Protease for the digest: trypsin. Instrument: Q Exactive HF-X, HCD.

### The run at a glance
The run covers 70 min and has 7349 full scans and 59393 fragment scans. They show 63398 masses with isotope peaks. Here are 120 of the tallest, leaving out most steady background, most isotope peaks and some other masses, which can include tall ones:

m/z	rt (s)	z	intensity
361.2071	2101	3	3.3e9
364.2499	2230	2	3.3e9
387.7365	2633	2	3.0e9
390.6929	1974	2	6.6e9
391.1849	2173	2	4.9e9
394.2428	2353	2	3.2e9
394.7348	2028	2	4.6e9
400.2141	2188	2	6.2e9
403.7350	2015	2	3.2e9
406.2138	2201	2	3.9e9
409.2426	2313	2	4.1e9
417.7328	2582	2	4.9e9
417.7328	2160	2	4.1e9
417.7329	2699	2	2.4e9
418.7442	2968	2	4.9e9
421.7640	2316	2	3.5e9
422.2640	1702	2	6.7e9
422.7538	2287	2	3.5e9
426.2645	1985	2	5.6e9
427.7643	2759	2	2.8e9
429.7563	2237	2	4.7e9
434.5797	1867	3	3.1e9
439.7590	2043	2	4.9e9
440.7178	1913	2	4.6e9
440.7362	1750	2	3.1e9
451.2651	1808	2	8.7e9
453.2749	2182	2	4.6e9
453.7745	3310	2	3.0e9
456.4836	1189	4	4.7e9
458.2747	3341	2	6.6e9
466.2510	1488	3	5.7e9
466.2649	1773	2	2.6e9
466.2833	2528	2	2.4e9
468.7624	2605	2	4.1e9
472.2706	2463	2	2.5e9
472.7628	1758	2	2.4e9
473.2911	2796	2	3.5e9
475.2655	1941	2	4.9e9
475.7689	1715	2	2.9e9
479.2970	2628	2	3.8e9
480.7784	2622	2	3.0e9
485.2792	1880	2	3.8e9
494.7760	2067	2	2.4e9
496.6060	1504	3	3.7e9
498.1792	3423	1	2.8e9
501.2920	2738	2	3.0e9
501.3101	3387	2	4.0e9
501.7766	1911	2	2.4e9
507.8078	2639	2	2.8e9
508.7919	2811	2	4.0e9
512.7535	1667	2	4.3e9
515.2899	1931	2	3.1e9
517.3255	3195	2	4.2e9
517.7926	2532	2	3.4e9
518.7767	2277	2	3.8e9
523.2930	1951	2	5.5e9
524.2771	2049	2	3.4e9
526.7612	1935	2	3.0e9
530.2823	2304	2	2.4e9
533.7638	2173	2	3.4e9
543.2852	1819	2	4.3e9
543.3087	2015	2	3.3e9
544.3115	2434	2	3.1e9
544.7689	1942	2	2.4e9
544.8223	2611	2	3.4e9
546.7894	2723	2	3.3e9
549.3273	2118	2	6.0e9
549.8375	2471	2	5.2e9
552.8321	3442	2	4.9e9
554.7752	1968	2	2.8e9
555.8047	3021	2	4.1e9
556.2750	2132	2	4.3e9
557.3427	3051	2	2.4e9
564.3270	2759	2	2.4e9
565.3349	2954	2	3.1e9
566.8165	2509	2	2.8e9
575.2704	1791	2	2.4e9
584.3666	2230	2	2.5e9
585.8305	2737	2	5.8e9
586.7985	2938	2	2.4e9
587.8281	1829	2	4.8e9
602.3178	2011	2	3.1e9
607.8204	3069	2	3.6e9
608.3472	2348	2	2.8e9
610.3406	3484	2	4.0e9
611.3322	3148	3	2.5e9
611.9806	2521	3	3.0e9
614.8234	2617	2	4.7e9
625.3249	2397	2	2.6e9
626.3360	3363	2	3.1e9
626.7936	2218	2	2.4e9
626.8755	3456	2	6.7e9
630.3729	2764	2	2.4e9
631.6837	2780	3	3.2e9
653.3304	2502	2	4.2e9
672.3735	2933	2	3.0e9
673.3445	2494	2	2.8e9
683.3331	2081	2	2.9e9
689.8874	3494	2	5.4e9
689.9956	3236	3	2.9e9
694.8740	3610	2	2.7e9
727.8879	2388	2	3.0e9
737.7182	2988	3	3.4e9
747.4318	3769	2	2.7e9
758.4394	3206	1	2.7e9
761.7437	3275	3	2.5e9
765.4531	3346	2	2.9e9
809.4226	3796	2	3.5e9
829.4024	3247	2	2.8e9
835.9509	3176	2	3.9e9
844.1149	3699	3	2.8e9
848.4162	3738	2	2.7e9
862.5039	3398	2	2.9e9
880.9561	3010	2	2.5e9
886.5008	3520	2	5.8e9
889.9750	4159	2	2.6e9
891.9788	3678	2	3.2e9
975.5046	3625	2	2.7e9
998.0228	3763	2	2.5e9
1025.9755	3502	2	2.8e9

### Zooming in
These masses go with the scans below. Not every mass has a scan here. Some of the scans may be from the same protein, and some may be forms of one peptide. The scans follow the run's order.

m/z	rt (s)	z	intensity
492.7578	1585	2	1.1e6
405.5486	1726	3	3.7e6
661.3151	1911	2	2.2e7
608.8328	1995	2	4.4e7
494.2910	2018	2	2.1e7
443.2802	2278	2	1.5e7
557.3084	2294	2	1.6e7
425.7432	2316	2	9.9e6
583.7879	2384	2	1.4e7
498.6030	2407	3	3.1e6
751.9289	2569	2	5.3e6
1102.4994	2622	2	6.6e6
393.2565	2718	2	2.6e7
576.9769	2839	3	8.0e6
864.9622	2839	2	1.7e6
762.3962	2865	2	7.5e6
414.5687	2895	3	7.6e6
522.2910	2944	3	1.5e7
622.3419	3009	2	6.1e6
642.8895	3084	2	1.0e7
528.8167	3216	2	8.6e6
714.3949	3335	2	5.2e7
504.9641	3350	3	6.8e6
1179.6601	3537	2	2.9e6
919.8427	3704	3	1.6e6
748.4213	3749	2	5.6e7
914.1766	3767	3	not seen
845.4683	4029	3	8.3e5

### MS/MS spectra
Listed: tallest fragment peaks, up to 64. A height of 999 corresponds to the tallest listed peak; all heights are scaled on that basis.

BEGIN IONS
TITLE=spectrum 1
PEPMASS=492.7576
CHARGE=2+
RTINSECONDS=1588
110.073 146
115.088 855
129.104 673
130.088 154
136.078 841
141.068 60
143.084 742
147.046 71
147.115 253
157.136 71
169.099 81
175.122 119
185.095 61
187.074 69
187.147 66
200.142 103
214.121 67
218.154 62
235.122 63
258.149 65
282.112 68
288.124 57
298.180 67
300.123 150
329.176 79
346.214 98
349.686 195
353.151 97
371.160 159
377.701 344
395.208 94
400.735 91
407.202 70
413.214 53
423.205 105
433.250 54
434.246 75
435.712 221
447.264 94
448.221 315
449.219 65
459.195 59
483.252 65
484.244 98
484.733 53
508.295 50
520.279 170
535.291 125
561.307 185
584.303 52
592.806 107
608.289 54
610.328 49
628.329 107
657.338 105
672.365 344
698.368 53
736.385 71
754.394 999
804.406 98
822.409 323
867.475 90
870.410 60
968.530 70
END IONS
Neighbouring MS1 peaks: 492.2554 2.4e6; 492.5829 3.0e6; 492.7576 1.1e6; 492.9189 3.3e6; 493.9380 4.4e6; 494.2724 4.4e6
Peak identities: 175.122 y1 +R, 448.221 y4 +GTD, 561.307 y5 +L, 698.368 y6 +H, 349.686 y6^2, 407.202 y7^2 +D, 870.410 y8 +G, 435.712 y8^2, 423.205 b4, 258.149 a3, 395.208 a4, 483.252 parent-18^2, 110.073 H immonium
Ranking:
1) IGDHLGTDR with an M+1 precursor, probability 99%
Source protein: MFS transporter (C122C_0325, A0A9Q3SUL6)

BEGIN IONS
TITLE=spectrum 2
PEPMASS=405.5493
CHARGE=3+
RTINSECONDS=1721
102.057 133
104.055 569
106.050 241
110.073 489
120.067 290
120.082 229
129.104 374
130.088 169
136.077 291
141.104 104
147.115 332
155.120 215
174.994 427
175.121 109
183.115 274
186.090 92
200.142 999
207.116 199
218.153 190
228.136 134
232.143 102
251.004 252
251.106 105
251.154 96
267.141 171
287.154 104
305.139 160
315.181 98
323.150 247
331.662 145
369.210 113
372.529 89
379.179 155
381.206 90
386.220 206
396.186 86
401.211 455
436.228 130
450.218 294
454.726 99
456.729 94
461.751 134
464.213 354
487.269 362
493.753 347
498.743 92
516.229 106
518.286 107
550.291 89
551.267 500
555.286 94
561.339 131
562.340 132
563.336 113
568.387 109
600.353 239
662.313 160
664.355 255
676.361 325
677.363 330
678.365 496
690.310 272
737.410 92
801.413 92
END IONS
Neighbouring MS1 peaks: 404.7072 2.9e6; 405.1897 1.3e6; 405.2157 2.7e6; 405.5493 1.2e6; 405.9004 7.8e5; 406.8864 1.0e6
Peak identities: 175.121 y1 +R, 232.143 y2 +G, 379.179 y3 +M[+15.9949], 450.218 y4 +A, 551.267 y5 +T, 664.355 y6 +L, 801.413 y7 +H, 401.211 y7^2, 493.753 y9^2 +GQ, 550.291 y10^2 +L, 228.136 b2 +NL, 315.181 y3-64, 386.220 y4-64, 487.269 y5-64, 600.353 y6-64, 737.410 y7-64, 369.210 y7-64^2, 456.729 y8-17^2, 461.751 y9-64^2, 396.186 b4-17, 200.142 a2, 323.150 int GQH, 104.055 M immonium, 110.073 H immonium
Ranking:
1) NLGQHLTAM[+15.9949]GR with an M+1 precursor, probability 99%
Source protein: Formate--tetrahydrofolate ligase (fhs, A0A9Q3SWL8)

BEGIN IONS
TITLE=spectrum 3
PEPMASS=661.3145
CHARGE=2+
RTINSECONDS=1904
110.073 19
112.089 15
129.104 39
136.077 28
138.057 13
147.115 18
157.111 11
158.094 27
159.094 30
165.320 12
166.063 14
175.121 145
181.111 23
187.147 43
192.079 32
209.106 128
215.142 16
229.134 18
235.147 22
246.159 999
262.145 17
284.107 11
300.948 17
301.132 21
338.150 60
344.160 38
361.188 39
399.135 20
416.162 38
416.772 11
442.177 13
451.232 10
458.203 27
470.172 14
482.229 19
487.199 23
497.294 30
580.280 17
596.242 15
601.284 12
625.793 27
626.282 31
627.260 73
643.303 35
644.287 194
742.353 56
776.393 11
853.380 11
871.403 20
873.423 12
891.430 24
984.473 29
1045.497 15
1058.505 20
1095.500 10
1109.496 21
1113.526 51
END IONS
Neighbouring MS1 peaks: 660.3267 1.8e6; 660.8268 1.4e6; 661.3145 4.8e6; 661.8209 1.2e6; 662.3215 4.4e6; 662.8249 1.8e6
Peak identities: 147.115 y1 +K, 262.145 y2 +D, 482.229 y4 +GY, 742.353 y6 +PY, 871.403 y7 +E, 984.473 y8 +I, 1113.526 y9 +E, 625.793 y10^2 +H, 209.106 b2 +AH, 338.150 b3 +E, 451.232 b4 +I, 580.280 b5 +E, 129.104 y1-18, 853.380 y7-18, 1095.500 y9-18, 181.111 a2, 110.073 H immonium, 136.077 Y immonium
Ranking:
1) AHEIEPYGYDK, probability 99%
Source protein: Formate--tetrahydrofolate ligase (fhs, A0A9Q3SWL8)

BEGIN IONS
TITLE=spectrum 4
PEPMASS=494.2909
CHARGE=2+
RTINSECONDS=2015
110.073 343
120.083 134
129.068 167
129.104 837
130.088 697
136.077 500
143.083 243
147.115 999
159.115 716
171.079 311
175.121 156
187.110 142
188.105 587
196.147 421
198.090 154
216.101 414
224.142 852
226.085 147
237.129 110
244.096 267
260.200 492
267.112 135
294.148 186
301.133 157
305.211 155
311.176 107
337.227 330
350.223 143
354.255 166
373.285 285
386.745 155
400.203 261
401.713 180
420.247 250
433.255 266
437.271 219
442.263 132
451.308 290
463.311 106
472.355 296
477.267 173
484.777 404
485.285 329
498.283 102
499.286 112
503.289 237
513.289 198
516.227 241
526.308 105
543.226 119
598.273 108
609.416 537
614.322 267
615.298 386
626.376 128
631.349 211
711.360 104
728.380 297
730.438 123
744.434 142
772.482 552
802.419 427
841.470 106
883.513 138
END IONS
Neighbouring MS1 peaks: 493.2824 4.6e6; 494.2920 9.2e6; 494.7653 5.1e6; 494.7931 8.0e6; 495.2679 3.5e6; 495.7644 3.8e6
Peak identities: 147.115 y1 +K, 260.200 y2 +L, 373.285 y3 +I, 472.355 y4 +V, 609.416 y5 +H, 305.211 y5^2, 772.482 y6 +Y, 386.745 y6^2, 437.271 y7^2 +T, 216.101 b2 +NT, 516.227 b4 +YH, 615.298 b5 +V, 728.380 b6 +I, 841.470 b7 +L, 129.104 y1-18, 130.088 y1-17, 198.090 b2-18, 598.273 b5-17, 711.360 b6-17, 188.105 a2, 485.285 parent-18^2, 301.133 int YH, 350.223 int HVI, 400.203 int YHV, 463.311 int HVIL, 513.289 int YHVI, 110.073 H immonium, 136.077 Y immonium
Ranking:
1) NTYHVILK, probability 99%
Source protein: isochorismate synthase (C122C_1202, A0A9Q3XT26)

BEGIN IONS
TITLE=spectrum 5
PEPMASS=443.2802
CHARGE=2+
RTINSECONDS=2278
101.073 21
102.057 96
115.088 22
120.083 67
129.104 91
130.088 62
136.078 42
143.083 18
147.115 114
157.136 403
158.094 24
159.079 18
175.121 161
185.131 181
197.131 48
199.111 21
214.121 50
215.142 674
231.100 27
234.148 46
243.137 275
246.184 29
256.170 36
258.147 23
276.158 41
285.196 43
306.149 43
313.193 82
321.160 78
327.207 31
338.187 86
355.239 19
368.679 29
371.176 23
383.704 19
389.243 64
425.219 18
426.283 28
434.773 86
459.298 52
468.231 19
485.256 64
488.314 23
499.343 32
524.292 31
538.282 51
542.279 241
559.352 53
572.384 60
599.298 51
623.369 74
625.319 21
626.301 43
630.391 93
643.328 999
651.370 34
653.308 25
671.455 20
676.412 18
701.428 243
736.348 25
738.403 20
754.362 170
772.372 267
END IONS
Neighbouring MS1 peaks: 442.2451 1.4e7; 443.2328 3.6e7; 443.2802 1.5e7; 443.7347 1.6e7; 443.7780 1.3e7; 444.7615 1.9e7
Peak identities: 147.115 y1 +K, 276.158 y2 +E, 389.243 y3 +I, 488.314 y4 +V, 559.352 y5 +A, 630.391 y6 +A, 701.428 y7 +A, 185.131 b2 +AL, 256.170 b3 +A, 327.207 b4 +A, 129.104 y1-18, 130.088 y1-17, 258.147 y2-18, 157.136 a2, 214.121 int AAA, 313.193 int AAAV, 355.239 int AAVI, 102.057 E immonium
Ranking:
1) ALAAAVIEK, probability 99%
Source protein: Formate--tetrahydrofolate ligase (fhs, A0A9Q3SWL8)

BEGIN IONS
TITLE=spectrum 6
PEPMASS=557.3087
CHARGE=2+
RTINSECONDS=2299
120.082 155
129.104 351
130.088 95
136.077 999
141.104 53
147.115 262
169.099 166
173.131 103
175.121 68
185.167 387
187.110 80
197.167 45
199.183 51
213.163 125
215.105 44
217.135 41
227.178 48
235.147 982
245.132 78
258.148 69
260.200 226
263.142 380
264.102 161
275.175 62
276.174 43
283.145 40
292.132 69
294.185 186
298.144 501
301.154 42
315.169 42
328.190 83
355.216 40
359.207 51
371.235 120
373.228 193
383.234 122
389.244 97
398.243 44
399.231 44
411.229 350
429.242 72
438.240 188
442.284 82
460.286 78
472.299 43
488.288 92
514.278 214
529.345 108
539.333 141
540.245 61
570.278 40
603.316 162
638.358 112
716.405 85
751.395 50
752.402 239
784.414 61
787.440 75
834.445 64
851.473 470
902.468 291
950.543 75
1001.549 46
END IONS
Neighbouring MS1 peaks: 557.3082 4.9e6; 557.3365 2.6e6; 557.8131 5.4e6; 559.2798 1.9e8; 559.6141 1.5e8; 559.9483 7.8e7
Peak identities: 147.115 y1 +K, 275.175 y2 +Q, 438.240 y3 +Y, 638.358 y5 +SI, 752.402 y6 +N, 851.473 y7 +V, 950.543 y8 +V, 263.142 b2 +YV, 129.104 y1-18, 130.088 y1-17, 258.148 y2-17, 834.445 y7-17, 245.132 b2-18, 235.147 a2, 283.145 int VNS-18, 292.132 int YQ, 301.154 int VNS, 315.169 int NSI, 136.077 Y immonium
Ranking:
1) YVVNSIYQK, probability 99%
Source protein: isochorismate synthase (C122C_1202, A0A9Q3XT26)

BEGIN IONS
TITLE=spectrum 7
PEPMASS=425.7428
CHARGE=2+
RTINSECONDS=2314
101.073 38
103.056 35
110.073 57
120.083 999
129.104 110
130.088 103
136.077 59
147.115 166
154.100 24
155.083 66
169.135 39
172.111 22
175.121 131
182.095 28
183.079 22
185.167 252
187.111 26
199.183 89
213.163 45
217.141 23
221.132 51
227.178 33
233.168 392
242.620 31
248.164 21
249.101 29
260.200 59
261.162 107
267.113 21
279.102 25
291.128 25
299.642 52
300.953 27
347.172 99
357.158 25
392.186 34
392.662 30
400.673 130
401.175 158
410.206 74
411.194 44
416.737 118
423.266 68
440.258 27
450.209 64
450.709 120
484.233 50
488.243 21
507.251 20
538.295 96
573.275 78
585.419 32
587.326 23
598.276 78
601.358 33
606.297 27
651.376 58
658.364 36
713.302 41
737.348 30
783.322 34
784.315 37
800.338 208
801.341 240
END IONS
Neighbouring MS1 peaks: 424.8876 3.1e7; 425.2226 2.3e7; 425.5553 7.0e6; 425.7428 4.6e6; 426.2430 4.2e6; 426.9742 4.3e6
Peak identities: 147.115 y1 +K, 260.200 y2 +I, 423.266 y3 +Y, 538.295 y4 +D, 651.376 y5 +L, 129.104 y1-18, 130.088 y1-17, 182.095 b2-18, 183.079 b2-17, 410.206 b4-18, 411.194 b4-17, 573.275 b5-18, 101.073 a1, 172.111 a2, 416.737 parent-18^2, 136.077 Y immonium
Ranking:
1) QALDYIK, probability 99%
Source protein: isochorismate synthase (C122C_1202, A0A9Q3XT26)
Further peaks fit a co-eluting peptide: FLIVSDNHGDR/3 at m/z 424.89, with 175.121 y1, 261.162 b2, 347.172 y3, 484.233 y4, 598.276 y5, 713.302 y6, 800.338 y7

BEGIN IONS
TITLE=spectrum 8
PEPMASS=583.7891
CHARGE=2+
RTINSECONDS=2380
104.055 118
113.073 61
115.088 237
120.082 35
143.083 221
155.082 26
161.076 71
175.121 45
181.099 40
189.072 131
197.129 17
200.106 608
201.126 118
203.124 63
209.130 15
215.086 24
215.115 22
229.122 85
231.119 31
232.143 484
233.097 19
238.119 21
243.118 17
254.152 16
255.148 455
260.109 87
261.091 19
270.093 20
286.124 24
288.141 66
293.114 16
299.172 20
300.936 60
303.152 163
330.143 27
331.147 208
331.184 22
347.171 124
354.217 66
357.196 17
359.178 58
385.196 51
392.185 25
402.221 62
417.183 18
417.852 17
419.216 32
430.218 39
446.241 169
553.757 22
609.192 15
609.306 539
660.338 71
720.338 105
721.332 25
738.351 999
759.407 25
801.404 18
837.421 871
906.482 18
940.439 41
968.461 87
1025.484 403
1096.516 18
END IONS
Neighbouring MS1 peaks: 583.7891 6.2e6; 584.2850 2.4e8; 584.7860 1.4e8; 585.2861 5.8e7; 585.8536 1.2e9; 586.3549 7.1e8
Peak identities: 175.121 y1 +R, 660.338 y6, 759.407 y7 +V, 906.482 y8 +F, 261.091 b2 +EM, 233.097 a2, 104.055 M immonium, 120.082 F immonium
Ranking:
1) EMFVSATPER, probability 90%
Source protein: isochorismate synthase (C122C_1202, A0A9Q3XT26)
Further peaks fit a co-eluting peptide: AAGMVEYVDGR/2 at m/z 584.28, with 143.083 b2, 200.106 b3, 232.143 y2, 331.147 b4, 347.171 y3, 430.218 b5, 446.241 y4, 609.306 y5, 738.351 y6, 837.421 y7, 968.461 y8, 1025.484 y9, 1096.516 y10

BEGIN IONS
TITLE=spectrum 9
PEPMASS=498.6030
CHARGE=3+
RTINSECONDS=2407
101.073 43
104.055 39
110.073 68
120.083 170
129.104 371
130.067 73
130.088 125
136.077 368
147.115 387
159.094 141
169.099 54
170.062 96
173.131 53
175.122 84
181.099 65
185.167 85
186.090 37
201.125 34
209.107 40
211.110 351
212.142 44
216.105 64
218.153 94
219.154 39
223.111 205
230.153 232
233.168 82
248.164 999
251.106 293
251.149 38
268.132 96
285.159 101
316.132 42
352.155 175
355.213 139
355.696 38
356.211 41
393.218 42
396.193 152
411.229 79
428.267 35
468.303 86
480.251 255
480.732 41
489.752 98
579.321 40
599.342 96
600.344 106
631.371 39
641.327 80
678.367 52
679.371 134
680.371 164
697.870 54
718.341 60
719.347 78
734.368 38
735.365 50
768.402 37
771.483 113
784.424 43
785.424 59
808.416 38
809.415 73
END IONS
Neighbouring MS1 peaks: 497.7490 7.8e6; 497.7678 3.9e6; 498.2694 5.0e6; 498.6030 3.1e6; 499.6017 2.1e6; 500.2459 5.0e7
Peak identities: none
Ranking: unassigned

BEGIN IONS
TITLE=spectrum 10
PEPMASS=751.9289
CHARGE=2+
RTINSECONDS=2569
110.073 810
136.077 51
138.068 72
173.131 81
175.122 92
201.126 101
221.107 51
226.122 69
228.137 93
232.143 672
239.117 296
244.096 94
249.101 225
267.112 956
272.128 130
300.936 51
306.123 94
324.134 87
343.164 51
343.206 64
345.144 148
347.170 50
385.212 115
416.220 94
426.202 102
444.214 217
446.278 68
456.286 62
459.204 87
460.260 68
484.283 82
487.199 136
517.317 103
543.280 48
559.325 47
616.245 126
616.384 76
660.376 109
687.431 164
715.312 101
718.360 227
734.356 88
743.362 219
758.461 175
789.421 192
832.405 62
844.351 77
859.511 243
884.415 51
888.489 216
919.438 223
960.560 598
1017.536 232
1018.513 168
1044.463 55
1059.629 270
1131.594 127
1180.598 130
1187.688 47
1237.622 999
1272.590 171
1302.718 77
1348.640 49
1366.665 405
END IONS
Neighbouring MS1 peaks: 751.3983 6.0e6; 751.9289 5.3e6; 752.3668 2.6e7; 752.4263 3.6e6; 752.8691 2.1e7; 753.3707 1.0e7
Peak identities: 175.122 y1 +R, 446.278 y4 +GTI, 517.317 y5 +A, 616.384 y6 +V, 758.461 y8 +AA, 859.511 y9 +T, 960.560 y10 +T, 1059.629 y11 +V, 1187.688 y13 +GA, 1302.718 y14 +D, 201.126 b2 +VT, 444.214 b5 +DGA, 543.280 b6 +V, 426.202 b5-18, 173.131 a2, 416.220 a5, 228.137 int GAV, 244.096 int DGA, 343.164 int DGAV, 345.144 int TDGA
Ranking:
1) VTDGAVTTAAVAGTIR, probability 90%
Source protein: isochorismate synthase (C122C_1202, A0A9Q3XT26)

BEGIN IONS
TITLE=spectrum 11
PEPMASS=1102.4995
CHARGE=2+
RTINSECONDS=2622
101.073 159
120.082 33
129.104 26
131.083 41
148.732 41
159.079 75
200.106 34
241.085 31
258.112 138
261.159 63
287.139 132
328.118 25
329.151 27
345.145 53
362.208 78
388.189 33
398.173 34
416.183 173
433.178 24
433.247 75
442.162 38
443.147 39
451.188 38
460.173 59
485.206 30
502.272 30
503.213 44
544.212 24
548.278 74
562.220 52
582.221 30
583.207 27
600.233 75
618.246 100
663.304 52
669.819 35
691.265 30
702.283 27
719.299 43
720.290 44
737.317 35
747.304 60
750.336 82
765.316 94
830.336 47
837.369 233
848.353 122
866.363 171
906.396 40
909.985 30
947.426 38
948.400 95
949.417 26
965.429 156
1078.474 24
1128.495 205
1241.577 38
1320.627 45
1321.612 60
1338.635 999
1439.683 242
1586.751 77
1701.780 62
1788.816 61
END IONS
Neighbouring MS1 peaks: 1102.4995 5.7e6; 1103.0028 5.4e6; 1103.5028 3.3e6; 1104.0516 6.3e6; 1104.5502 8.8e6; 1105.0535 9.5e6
Peak identities: 261.159 y2 +NK, 362.208 y3 +T, 433.247 y4 +A, 548.278 y5 +D, 663.304 y6 +D, 750.336 y7 +S, 837.369 y8 +S, 965.429 y9 +Q, 1128.495 y10 +Y, 1241.577 y11 +L, 1338.635 y12 +P, 669.819 y12^2, 1439.683 y13 +T, 1586.751 y14 +F, 1701.780 y15 +D, 1788.816 y16 +S, 159.079 b2 +SA, 287.139 b3 +Q, 416.183 b4 +E, 503.213 b5 +S, 618.246 b6 +D, 765.316 b7 +F, 866.363 b8 +T, 129.104 y1-18, 947.426 y9-18, 948.400 y9-17, 1320.627 y12-18, 1321.612 y12-17, 398.173 b4-18, 485.206 b5-18, 600.233 b6-18, 747.304 b7-18, 848.353 b8-18, 131.083 a2, 388.189 a4, 737.317 a7, 200.106 int AQ, 258.112 int QE, 329.151 int AQE, 345.145 int QES, 451.188 int SDFT, 460.173 int QESD, 502.272 int PLYQ, 101.073 Q immonium, 120.082 F immonium
Ranking:
1) SAQESDFTPLYQSSDDATNK, probability 99%
Source protein: Formate--tetrahydrofolate ligase (fhs, A0A9Q3SWL8)

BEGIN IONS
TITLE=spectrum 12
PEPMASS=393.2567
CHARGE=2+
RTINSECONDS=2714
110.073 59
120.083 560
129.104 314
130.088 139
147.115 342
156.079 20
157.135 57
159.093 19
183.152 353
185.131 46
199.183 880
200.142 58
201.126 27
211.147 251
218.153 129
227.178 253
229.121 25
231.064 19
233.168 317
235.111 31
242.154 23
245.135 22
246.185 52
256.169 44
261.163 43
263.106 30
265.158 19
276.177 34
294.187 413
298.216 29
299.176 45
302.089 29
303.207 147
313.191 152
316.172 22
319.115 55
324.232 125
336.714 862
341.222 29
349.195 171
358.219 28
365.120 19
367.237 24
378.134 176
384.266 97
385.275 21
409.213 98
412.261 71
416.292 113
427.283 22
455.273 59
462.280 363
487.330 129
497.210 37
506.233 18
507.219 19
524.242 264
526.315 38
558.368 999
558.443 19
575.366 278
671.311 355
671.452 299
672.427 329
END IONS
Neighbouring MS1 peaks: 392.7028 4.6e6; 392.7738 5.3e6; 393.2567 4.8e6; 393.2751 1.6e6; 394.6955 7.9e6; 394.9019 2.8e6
Peak identities: 147.115 y1 +K, 218.153 y2 +A, 349.195 y3 +M, 462.280 y4 +I, 575.366 y5 +I, 336.714 y6^2 +P, 211.147 b2 +LP, 324.232 b3 +I, 129.104 y1-18, 130.088 y1-17, 200.142 y2-18, 201.126 y2-17, 183.152 a2, 316.172 int IMA, 358.219 int IIM, 455.273 int PIIM, 526.315 int PIIMA
Ranking:
1) LPIIMAK, probability 98%
Source protein: Formate--tetrahydrofolate ligase (fhs, A0A9Q3SWL8)
Further peaks fit a co-eluting peptide: LLAALGVK/2 at m/z 392.77, with 227.178 b2, 246.185 y2, 298.216 b3, 303.207 y3, 416.292 y4, 487.330 y5, 558.368 y6, 671.452 y7

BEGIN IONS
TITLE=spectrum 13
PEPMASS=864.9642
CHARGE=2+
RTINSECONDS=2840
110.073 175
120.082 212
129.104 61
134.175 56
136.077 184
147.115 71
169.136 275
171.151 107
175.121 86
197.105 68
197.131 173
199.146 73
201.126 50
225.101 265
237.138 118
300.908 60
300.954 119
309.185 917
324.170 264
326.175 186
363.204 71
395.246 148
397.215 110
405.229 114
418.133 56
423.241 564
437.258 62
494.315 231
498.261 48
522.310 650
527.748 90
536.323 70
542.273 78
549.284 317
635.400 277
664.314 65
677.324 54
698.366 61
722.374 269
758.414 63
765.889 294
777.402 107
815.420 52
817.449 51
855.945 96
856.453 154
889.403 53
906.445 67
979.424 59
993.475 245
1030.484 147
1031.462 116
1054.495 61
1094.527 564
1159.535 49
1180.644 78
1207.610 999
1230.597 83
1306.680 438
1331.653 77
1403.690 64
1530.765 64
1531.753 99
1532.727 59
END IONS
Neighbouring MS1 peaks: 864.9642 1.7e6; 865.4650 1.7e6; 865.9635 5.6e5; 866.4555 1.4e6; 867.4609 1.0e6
Peak identities: 175.121 y1 +R, 363.204 y3 +TS, 549.284 y4 +W, 664.314 y5 +D, 777.402 y6 +L, 906.445 y7 +E, 993.475 y8 +S, 1094.527 y9 +T, 1207.610 y10 +I, 1306.680 y11 +V, 722.374 y12^2 +H, 1530.765 y13 +S, 765.889 y13^2, 815.420 y14^2 +V, 199.146 b2 +VV, 423.241 b4 +SH, 522.310 b5 +V, 635.400 b6 +I, 1180.644 b11, 405.229 b4-18, 171.151 a2, 395.246 a4, 494.315 a5, 855.945 parent-18^2, 856.453 parent-17^2, 197.105 int SH-28, 225.101 int SH, 237.138 int HV, 324.170 int VSH, 437.258 int SHVI, 110.073 H immonium
Ranking:
1) VVSHVITSELDWTSR, probability 99%
Source protein: isochorismate synthase (C122C_1202, A0A9Q3XT26)

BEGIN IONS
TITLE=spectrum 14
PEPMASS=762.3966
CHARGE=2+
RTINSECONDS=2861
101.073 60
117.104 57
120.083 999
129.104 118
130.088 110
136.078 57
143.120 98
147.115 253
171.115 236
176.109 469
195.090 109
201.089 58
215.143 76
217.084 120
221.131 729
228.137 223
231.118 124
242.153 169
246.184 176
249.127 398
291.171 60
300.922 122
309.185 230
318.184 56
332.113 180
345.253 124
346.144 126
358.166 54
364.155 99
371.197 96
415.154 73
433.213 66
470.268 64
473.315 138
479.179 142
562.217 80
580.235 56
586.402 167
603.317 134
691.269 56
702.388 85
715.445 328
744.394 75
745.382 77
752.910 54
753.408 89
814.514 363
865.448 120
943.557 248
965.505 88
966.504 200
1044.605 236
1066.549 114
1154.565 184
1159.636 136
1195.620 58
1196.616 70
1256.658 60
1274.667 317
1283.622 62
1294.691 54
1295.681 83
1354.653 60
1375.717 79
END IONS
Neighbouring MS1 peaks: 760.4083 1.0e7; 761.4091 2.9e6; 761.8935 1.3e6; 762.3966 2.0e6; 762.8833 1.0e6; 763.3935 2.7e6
Peak identities: 147.115 y1 +K, 246.184 y2 +V, 345.253 y3 +V, 473.315 y4 +Q, 586.402 y5 +L, 715.445 y6 +E, 814.514 y7 +V, 943.557 y8 +E, 1044.605 y9 +T, 1159.636 y10 +D, 1274.667 y11 +D, 1375.717 y12 +T, 249.127 b2 +FT, 364.155 b3 +D, 479.179 b4 +D, 580.235 b5 +T, 129.104 y1-18, 130.088 y1-17, 1256.658 y11-18, 231.118 b2-18, 346.144 b3-18, 562.217 b5-18, 691.269 b6-18, 221.131 a2, 217.084 int TD, 228.137 int QV, 242.153 int LQ, 332.113 int TDD, 358.166 int EVE, 371.197 int ELQ, 470.268 int VELQ, 101.073 Q immonium, 120.083 F immonium
Ranking:
1) FTDDTEVELQVVK with an M+1 precursor, probability 99%
Source protein: Formate--tetrahydrofolate ligase (fhs, A0A9Q3SWL8)

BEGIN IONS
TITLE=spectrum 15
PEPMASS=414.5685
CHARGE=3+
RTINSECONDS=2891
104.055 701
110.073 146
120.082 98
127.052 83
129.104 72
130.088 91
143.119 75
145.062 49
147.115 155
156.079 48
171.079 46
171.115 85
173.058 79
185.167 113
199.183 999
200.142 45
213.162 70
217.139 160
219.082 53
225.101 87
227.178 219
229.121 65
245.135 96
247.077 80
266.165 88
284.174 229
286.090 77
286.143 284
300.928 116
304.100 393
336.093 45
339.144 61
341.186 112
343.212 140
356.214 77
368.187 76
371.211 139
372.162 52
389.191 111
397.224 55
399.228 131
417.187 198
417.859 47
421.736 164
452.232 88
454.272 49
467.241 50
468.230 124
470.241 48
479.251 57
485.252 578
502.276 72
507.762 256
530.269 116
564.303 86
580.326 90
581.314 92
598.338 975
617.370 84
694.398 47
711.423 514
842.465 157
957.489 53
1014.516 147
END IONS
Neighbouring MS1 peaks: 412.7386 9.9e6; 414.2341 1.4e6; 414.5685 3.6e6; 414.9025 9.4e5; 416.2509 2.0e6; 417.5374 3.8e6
Peak identities: 147.115 y1 +K, 284.174 y2 +H, 371.211 y3 +S, 485.252 y4 +N, 598.338 y5 +L, 711.423 y6 +L, 356.214 y6^2, 842.465 y7 +M, 421.736 y7^2, 957.489 y8 +D, 479.251 y8^2, 1014.516 y9 +G, 507.762 y9^2, 564.303 y10^2 +L, 227.178 b2 +LL, 399.228 b4 +GD, 530.269 b5 +M, 129.104 y1-18, 130.088 y1-17, 266.165 y2-18, 467.241 y4-18, 468.230 y4-17, 580.326 y5-18, 581.314 y5-17, 694.398 y6-17, 470.241 y8-18^2, 199.183 a2, 502.276 a5, 143.119 int LG-28, 145.062 int GD-28, 171.115 int LG, 173.058 int GD, 217.139 int ML-28, 219.082 int DM-28, 225.101 int SH, 245.135 int ML, 247.077 int DM, 286.143 int LGD, 304.100 int GDM, 339.144 int NSH, 417.187 int LGDM, 452.232 int LNSH, 104.055 M immonium, 110.073 H immonium
Ranking:
1) LLGDMLLNSHK with an M+1 precursor, probability 99%
Source protein: isochorismate synthase (C122C_1202, A0A9Q3XT26)

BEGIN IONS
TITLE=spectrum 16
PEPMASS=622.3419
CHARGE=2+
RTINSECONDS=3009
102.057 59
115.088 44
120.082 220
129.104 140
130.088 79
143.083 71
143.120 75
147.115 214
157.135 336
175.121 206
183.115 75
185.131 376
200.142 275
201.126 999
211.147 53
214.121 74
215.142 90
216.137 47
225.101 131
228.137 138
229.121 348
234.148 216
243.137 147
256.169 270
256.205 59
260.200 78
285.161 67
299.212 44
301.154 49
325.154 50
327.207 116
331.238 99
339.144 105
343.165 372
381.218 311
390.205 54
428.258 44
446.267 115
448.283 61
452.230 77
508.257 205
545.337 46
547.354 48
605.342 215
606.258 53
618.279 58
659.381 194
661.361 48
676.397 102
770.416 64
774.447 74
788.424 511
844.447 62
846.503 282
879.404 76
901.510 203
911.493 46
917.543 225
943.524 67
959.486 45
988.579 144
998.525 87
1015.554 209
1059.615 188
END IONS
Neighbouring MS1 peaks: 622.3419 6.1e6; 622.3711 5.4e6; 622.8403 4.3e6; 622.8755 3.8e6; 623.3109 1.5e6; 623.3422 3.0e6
Peak identities: 147.115 y1 +K, 260.200 y2 +L, 331.238 y3 +A, 446.267 y4 +D, 545.337 y5 +V, 659.381 y6 +N, 788.424 y7 +E, 901.510 y8 +I, 1015.554 y9 +N, 229.121 b2 +DL, 343.165 b3 +N, 129.104 y1-18, 130.088 y1-17, 428.258 y4-18, 770.416 y7-18, 998.525 y9-17, 325.154 b3-18, 201.126 a2, 102.057 E immonium
Ranking:
1) DLNIENVDALK, probability 90%
Source protein: Formate--tetrahydrofolate ligase (fhs, A0A9Q3SWL8)
Further peaks fit a co-eluting peptide: ALAAAGLEVTSIK/2 at m/z 622.37, with 185.131 b2, 256.169 b3, 327.207 b4, 448.283 y4, 547.354 y5, 676.397 y6, 846.503 y8, 917.543 y9, 988.579 y10, 1059.615 y11

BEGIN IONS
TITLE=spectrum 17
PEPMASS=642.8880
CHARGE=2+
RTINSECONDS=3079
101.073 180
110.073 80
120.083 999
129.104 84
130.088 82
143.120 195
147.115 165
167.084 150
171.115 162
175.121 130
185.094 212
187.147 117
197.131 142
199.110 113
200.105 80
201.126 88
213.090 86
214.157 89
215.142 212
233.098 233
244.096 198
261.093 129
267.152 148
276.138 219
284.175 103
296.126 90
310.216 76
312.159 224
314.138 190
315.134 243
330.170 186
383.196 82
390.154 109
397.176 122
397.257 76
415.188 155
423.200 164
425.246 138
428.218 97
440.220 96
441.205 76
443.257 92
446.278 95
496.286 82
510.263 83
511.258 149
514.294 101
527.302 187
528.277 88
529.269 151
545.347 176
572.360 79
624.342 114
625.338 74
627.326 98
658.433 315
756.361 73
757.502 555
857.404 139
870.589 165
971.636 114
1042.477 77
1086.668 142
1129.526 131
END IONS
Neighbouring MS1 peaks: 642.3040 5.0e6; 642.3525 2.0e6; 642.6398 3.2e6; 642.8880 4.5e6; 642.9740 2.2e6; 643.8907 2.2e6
Peak identities: 175.121 y1 +R, 446.278 y4 +ATV, 545.347 y5 +V, 658.433 y6 +I, 757.502 y7 +V, 870.589 y8 +I, 971.636 y9 +T, 1086.668 y10 +D, 199.110 b2 +TP, 314.138 b3 +D, 415.188 b4 +T, 528.277 b5 +I, 296.126 b3-18, 397.176 b4-18, 510.263 b5-18, 171.115 a2, 312.159 int DTI-18, 330.170 int DTI
Ranking:
1) TPDTIVIVATVR, probability 99%
Source protein: Formate--tetrahydrofolate ligase (fhs, A0A9Q3SWL8)

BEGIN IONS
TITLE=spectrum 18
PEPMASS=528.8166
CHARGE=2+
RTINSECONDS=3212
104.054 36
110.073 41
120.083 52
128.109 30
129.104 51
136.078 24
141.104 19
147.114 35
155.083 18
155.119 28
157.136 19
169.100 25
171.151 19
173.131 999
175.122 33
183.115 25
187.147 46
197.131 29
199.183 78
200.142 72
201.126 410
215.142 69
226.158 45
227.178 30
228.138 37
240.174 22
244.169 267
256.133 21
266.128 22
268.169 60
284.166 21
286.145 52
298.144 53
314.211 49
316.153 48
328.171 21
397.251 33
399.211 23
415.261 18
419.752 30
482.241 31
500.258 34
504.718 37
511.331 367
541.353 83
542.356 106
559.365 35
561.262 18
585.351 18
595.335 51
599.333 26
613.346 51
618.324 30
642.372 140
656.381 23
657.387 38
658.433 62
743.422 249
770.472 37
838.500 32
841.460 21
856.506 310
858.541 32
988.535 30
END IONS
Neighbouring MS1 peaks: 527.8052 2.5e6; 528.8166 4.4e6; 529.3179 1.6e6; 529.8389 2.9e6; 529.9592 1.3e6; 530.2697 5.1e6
Peak identities: 147.114 y1 +K, 244.169 y2 +P, 511.331 y5 +PGL, 642.372 y6 +M, 743.422 y7 +T, 856.506 y8 +L, 201.126 b2 +SI, 314.211 b3 +L, 415.261 b4 +T, 129.104 y1-18, 226.158 y2-18, 838.500 y8-18, 419.752 y8-18^2, 183.115 b2-18, 397.251 b4-18, 173.131 a2, 155.083 int PG, 187.147 int LT-28, 197.131 int LT-18, 199.183 int IL-28, 215.142 int LT, 227.178 int IL, 268.169 int PGL, 399.211 int MPGL, 104.054 M immonium
Ranking:
1) SILTMPGLPK, probability 99%
Source protein: Formate--tetrahydrofolate ligase (fhs, A0A9Q3SWL8)

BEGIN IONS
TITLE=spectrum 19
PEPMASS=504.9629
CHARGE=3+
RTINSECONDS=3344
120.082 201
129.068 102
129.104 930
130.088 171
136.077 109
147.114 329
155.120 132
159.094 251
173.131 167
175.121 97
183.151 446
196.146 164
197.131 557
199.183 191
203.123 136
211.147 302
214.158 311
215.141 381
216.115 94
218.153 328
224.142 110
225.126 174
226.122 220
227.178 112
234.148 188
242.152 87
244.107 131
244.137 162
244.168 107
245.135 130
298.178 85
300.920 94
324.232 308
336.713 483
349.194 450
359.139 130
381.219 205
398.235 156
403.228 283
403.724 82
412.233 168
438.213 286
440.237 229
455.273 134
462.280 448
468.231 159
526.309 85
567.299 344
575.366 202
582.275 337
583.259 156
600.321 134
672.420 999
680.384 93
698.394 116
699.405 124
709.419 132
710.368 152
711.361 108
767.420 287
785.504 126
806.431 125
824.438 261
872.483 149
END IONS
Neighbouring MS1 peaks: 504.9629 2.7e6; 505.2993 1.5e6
Against scan 12, the neutral mass is about 727.37 Da heavier. Recurring here: that scan's y1, y2, y3, y4, y5 and y6^2.
Peak identities: 147.114 y1 +K, 218.153 y2 +A, 349.194 y3 +M, 462.280 y4 +I, 575.366 y5 +I, 672.420 y6 +P, 336.713 y6^2, 785.504 y7 +L, 242.152 b2 +QL, 526.309 b9^2, 129.104 y1-18, 130.088 y1-17, 224.142 b2-18, 225.126 b2-17, 468.231 b4-17, 582.275 b5-18, 583.259 b5-17, 710.368 b6-18, 711.361 b6-17, 824.438 b7-17, 412.233 b7-18^2, 214.158 a2, 183.151 int LP-28, 199.183 int II-28, 211.147 int LP, 227.178 int II, 245.135 int IM, 324.232 int LPI, 359.139 int GWD, 455.273 int PIIM, 159.094 W immonium
Ranking:
1) QLGWDKLPIIMAK, probability 99%
Source protein: Formate--tetrahydrofolate ligase (fhs, A0A9Q3SWL8)
Further peaks fit a co-eluting peptide: EISLWFSK/2 at m/z 505.28, with 234.148 y2, 381.219 y3, 567.299 y4, 680.384 y5, 767.420 y6

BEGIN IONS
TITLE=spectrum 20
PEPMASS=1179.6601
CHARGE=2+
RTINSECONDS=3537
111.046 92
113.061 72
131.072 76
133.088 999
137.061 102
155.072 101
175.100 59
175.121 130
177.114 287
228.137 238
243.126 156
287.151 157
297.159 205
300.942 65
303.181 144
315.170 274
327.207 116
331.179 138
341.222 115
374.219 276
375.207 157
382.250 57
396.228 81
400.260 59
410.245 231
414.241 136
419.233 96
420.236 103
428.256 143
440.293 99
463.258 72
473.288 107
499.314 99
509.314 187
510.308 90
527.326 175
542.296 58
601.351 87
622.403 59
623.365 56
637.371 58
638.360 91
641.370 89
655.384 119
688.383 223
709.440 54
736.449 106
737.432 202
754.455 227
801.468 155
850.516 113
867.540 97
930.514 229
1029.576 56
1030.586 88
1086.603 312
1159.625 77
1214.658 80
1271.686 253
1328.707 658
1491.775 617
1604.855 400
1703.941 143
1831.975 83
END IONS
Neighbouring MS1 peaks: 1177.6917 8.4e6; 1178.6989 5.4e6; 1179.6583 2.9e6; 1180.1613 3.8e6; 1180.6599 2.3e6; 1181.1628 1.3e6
Peak identities: 175.121 y1 +R, 303.181 y2 +Q, 374.219 y3 +A, 473.288 y4 +V, 601.351 y5 +Q, 688.383 y6 +S, 801.468 y7 +L, 930.514 y8 +E, 1029.576 y9 +V, 1086.603 y10 +G, 1214.658 y11 +Q, 1271.686 y12 +G, 1328.707 y13 +G, 1491.775 y14 +Y, 1604.855 y15 +I, 1703.941 y16 +V, 1831.975 y17 +Q, 228.137 b2 +LN, 315.170 b3 +S, 428.256 b4 +I, 527.326 b5 +V, 655.384 b6 +Q, 754.455 b7 +V, 867.540 b8 +I, 297.159 b3-18, 410.245 b4-18, 509.314 b5-18, 637.371 b6-18, 638.360 b6-17, 736.449 b7-18, 737.432 b7-17, 850.516 b8-17, 400.260 a4, 327.207 int VQV, 341.222 int IVQ, 414.241 int NSIV, 440.293 int IVQV
Ranking:
1) LNSIVQVIYGGQGVELSQVAQR, probability 99%
Source protein: Formate--tetrahydrofolate ligase (fhs, A0A9Q3SWL8)

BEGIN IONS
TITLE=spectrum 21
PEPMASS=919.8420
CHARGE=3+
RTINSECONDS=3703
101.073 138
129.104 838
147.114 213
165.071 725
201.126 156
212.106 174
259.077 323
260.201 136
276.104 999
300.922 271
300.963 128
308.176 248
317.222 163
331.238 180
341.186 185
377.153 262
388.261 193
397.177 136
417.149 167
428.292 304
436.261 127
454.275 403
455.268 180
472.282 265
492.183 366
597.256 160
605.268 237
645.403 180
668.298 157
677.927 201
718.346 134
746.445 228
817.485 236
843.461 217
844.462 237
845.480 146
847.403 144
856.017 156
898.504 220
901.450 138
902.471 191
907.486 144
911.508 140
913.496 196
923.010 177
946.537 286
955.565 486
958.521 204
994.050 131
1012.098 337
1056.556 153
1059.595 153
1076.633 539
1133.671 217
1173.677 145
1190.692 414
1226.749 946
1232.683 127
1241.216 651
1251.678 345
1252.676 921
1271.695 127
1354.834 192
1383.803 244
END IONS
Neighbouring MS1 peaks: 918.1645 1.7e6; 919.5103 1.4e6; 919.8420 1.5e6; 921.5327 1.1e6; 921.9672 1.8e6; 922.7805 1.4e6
Peak identities: 147.114 y1 +K, 260.201 y2 +L, 317.222 y3 +G, 388.261 y4 +A, 1226.749 y12, 1354.834 y13 +K, 677.927 y13^2, 856.017 y17^2, 955.565 y19^2 +AQ, 1012.098 y20^2 +I, 1076.633 y21^2 +E, 1190.692 y23^2 +DI, 1241.216 y24^2 +T, 276.104 b2 +M[+15.9949]Q, 377.153 b3 +T, 492.183 b4 +D, 605.268 b5 +I, 847.403 b7 +EI, 129.104 y1-18, 1232.683 y24-17^2, 212.106 b2-64, 259.077 b2-17, 913.496 parent-18^3, 101.073 Q immonium
Ranking:
1) M[+15.9949]QTDIEIAQAADVKPITEIATIAGLK with an M+1 precursor, probability 99%
Source protein: Formate--tetrahydrofolate ligase (fhs, A0A9Q3SWL8)

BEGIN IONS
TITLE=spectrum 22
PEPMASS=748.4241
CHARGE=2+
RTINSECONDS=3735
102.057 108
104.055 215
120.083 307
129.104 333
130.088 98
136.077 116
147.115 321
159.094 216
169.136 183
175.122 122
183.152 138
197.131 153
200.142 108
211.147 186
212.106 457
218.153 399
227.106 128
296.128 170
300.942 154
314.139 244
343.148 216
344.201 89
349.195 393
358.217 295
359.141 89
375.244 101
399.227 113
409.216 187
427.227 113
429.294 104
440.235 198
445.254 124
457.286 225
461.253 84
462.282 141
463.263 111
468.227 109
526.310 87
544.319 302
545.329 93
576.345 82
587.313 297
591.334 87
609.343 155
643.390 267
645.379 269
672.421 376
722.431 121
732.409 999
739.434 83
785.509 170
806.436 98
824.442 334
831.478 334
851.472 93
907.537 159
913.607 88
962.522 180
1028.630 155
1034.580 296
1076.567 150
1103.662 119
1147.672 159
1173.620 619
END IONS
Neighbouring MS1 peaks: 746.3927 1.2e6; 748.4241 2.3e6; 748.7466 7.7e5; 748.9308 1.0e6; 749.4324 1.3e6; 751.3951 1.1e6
Compared with scan 19, this peptide measures about 17.03 Da lighter. Recurring here: that scan's y1, y2, y3, y4, y6 and y7.
Peak identities: 147.115 y1 +K, 218.153 y2 +A, 349.195 y3 +M, 462.282 y4 +I, 672.421 y6 +PI, 785.509 y7 +L, 913.607 y8 +K, 1028.630 y9 +D, 468.227 b4, 824.442 b7 +DKL, 461.253 b8^2 +P, 1034.580 b9 +I, 1147.672 b10 +I, 129.104 y1-18, 130.088 y1-17, 200.142 y2-18, 445.254 y4-17, 806.436 b7-18, 197.131 a2, 440.235 a4, 739.434 parent-18^2, 359.141 int GWD, 526.310 int PIIMA, 104.055 M immonium, 159.094 W immonium
Ranking:
1) [-17.0265]-QLGWDKLPIIMAK, probability 90%
Source protein: Formate--tetrahydrofolate ligase (fhs, A0A9Q3SWL8)
Further peaks fit a co-eluting peptide: VSPLFVPESIPNMVSGNVSLR/3 at m/z 748.07, with 175.122 y1, 544.319 b5, 643.390 b6, 645.379 y6, 732.409 y7, 831.478 y8, 962.522 y9, 1076.567 y10, 1173.620 y11

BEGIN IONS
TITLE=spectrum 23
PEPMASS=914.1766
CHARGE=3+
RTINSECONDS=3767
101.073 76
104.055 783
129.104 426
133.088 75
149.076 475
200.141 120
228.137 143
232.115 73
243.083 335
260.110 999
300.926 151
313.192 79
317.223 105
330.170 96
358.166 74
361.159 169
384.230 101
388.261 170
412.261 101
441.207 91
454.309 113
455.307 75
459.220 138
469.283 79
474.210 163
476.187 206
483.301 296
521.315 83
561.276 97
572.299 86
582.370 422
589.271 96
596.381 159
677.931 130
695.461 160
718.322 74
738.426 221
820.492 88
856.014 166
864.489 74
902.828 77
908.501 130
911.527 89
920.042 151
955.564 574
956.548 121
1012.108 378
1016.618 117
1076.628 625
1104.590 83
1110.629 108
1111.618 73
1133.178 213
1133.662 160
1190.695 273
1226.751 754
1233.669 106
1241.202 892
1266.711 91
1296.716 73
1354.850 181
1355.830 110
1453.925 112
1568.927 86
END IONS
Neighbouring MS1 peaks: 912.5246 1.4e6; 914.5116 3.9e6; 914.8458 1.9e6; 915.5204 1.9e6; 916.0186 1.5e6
Peak identities: 317.223 y3 +GLK, 388.261 y4 +A, 1016.618 y10, 1226.751 y12 +PI, 1354.850 y13 +K, 677.931 y13^2, 1453.925 y14 +V, 1568.927 y15 +D, 820.492 y16^2 +A, 856.014 y17^2 +A, 920.042 y18^2 +Q, 955.564 y19^2 +A, 1012.108 y20^2 +I, 1076.628 y21^2 +E, 1133.178 y22^2 +I, 1190.695 y23^2 +D, 1241.202 y24^2 +T, 260.110 b2 +MQ, 361.159 b3 +T, 476.187 b4 +D, 589.271 b5 +I, 718.322 b6 +E, 129.104 y1-18, 911.527 y18-17^2, 1296.716 y25-17^2, 243.083 b2-17, 232.115 a2, 561.276 a5, 908.501 parent-17^3, 313.192 int IAQ, 330.170 int TDI, 358.166 int DIE, 384.230 int IAQA, 101.073 Q immonium, 104.055 M immonium
Ranking:
1) MQTDIEIAQAADVKPITEIATIAGLK, probability 99%
Source protein: Formate--tetrahydrofolate ligase (fhs, A0A9Q3SWL8)

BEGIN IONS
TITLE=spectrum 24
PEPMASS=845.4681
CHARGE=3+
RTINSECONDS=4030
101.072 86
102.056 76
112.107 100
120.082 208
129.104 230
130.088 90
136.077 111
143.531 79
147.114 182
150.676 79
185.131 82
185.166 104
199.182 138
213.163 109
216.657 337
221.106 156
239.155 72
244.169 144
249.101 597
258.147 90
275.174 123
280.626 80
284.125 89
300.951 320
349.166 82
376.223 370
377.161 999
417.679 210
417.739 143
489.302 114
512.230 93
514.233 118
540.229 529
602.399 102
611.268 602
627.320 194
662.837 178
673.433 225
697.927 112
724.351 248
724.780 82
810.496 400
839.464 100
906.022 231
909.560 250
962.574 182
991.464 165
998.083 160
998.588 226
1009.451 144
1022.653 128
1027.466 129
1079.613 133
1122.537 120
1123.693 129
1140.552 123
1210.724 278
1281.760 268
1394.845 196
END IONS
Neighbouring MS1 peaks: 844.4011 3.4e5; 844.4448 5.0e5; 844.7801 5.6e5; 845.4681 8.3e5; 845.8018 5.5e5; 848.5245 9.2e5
Peak identities: 147.114 y1 +K, 275.174 y2 +Q, 376.223 y3 +T, 489.302 y4 +I, 602.399 y5 +L, 673.433 y6 +A, 810.496 y7 +H, 909.560 y8 +V, 1022.653 y9 +L, 1123.693 y10 +T, 1210.724 y11 +S, 1281.760 y12 +A, 1394.845 y13 +L, 697.927 y13^2, 906.022 y17^2, 962.574 y18^2 +L, 998.083 y19^2 +A, 1079.613 y20^2 +Y, 249.101 b2 +[-17.0265]-QH, 377.161 b3 +Q, 540.229 b4 +Y, 611.268 b5 +A, 724.351 b6 +L, 1027.466 b9 +SDT, 514.233 b9^2, 1140.552 b10 +L, 627.320 b11^2 +L, 662.837 b12^2 +A, 129.104 y1-18, 130.088 y1-17, 258.147 y2-17, 1009.451 b9-18, 1122.537 b10-18, 221.106 a2, 349.166 a3, 512.230 a4, 839.464 parent-18^3, 185.131 int AL, 185.166 int LV-28, 213.163 int LV, 101.072 Q immonium, 136.077 Y immonium, 998.588 y19^2 13C
Ranking:
1) [-17.0265]-QHQYALSDTLLASTLVHALITQK, probability 99%
Source protein: isochorismate synthase (C122C_1202, A0A9Q3XT26)

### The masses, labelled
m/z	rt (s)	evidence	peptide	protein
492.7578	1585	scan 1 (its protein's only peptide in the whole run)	IGDHLGTDR with an M+1 precursor	MFS transporter (A0A9Q3SUL6) (rests on one peptide)
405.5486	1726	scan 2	NLGQHLTAM[+15.9949]GR with an M+1 precursor	fhs
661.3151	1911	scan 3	AHEIEPYGYDK	fhs
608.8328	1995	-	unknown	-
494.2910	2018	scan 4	NTYHVILK	isochorismate synthase (A0A9Q3XT26)
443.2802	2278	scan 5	ALAAAVIEK	fhs
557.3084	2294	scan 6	YVVNSIYQK	isochorismate synthase (A0A9Q3XT26)
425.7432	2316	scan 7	QALDYIK	isochorismate synthase (A0A9Q3XT26)
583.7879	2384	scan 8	EMFVSATPER	isochorismate synthase (A0A9Q3XT26)
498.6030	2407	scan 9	unknown	-
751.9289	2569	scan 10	VTDGAVTTAAVAGTIR	isochorismate synthase (A0A9Q3XT26)
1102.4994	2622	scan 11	SAQESDFTPLYQSSDDATNK	fhs
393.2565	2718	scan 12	LPIIMAK	fhs
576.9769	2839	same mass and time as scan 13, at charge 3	VVSHVITSELDWTSR	isochorismate synthase (A0A9Q3XT26)
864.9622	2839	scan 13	VVSHVITSELDWTSR	isochorismate synthase (A0A9Q3XT26)
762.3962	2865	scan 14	FTDDTEVELQVVK with an M+1 precursor	fhs
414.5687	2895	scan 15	LLGDMLLNSHK with an M+1 precursor	isochorismate synthase (A0A9Q3XT26)
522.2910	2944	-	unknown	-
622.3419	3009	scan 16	DLNIENVDALK	fhs
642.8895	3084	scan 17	TPDTIVIVATVR	fhs
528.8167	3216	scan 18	SILTMPGLPK	fhs
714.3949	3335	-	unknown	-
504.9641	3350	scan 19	QLGWDKLPIIMAK	fhs
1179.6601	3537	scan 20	LNSIVQVIYGGQGVELSQVAQR	fhs
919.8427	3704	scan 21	M[+15.9949]QTDIEIAQAADVKPITEIATIAGLK with an M+1 precursor	fhs
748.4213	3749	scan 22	[-17.0265]-QLGWDKLPIIMAK	fhs
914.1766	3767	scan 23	MQTDIEIAQAADVKPITEIATIAGLK	fhs
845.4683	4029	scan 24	[-17.0265]-QHQYALSDTLLASTLVHALITQK	isochorismate synthase (A0A9Q3XT26)

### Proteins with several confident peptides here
- Scans 2, 3, 5, 11, 12, 14, 16, 17, 18, 19, 20, 21, 22 and 23: 12 peptides of Formate--tetrahydrofolate ligase (fhs, A0A9Q3SWL8). These scans cover residues 1-37, 320-331, 343-353, 358-368, 380-392, 417-467, 474-486 and 526-535 of its 554 residues.
- Scans 4, 6, 7, 8, 10, 13, 15 and 24: 8 peptides of isochorismate synthase (C122C_1202, A0A9Q3XT26). These scans cover residues 119-133, 155-185, 189-198, 202-217, 227-237, 244-252 and 311-317 of its 397 residues.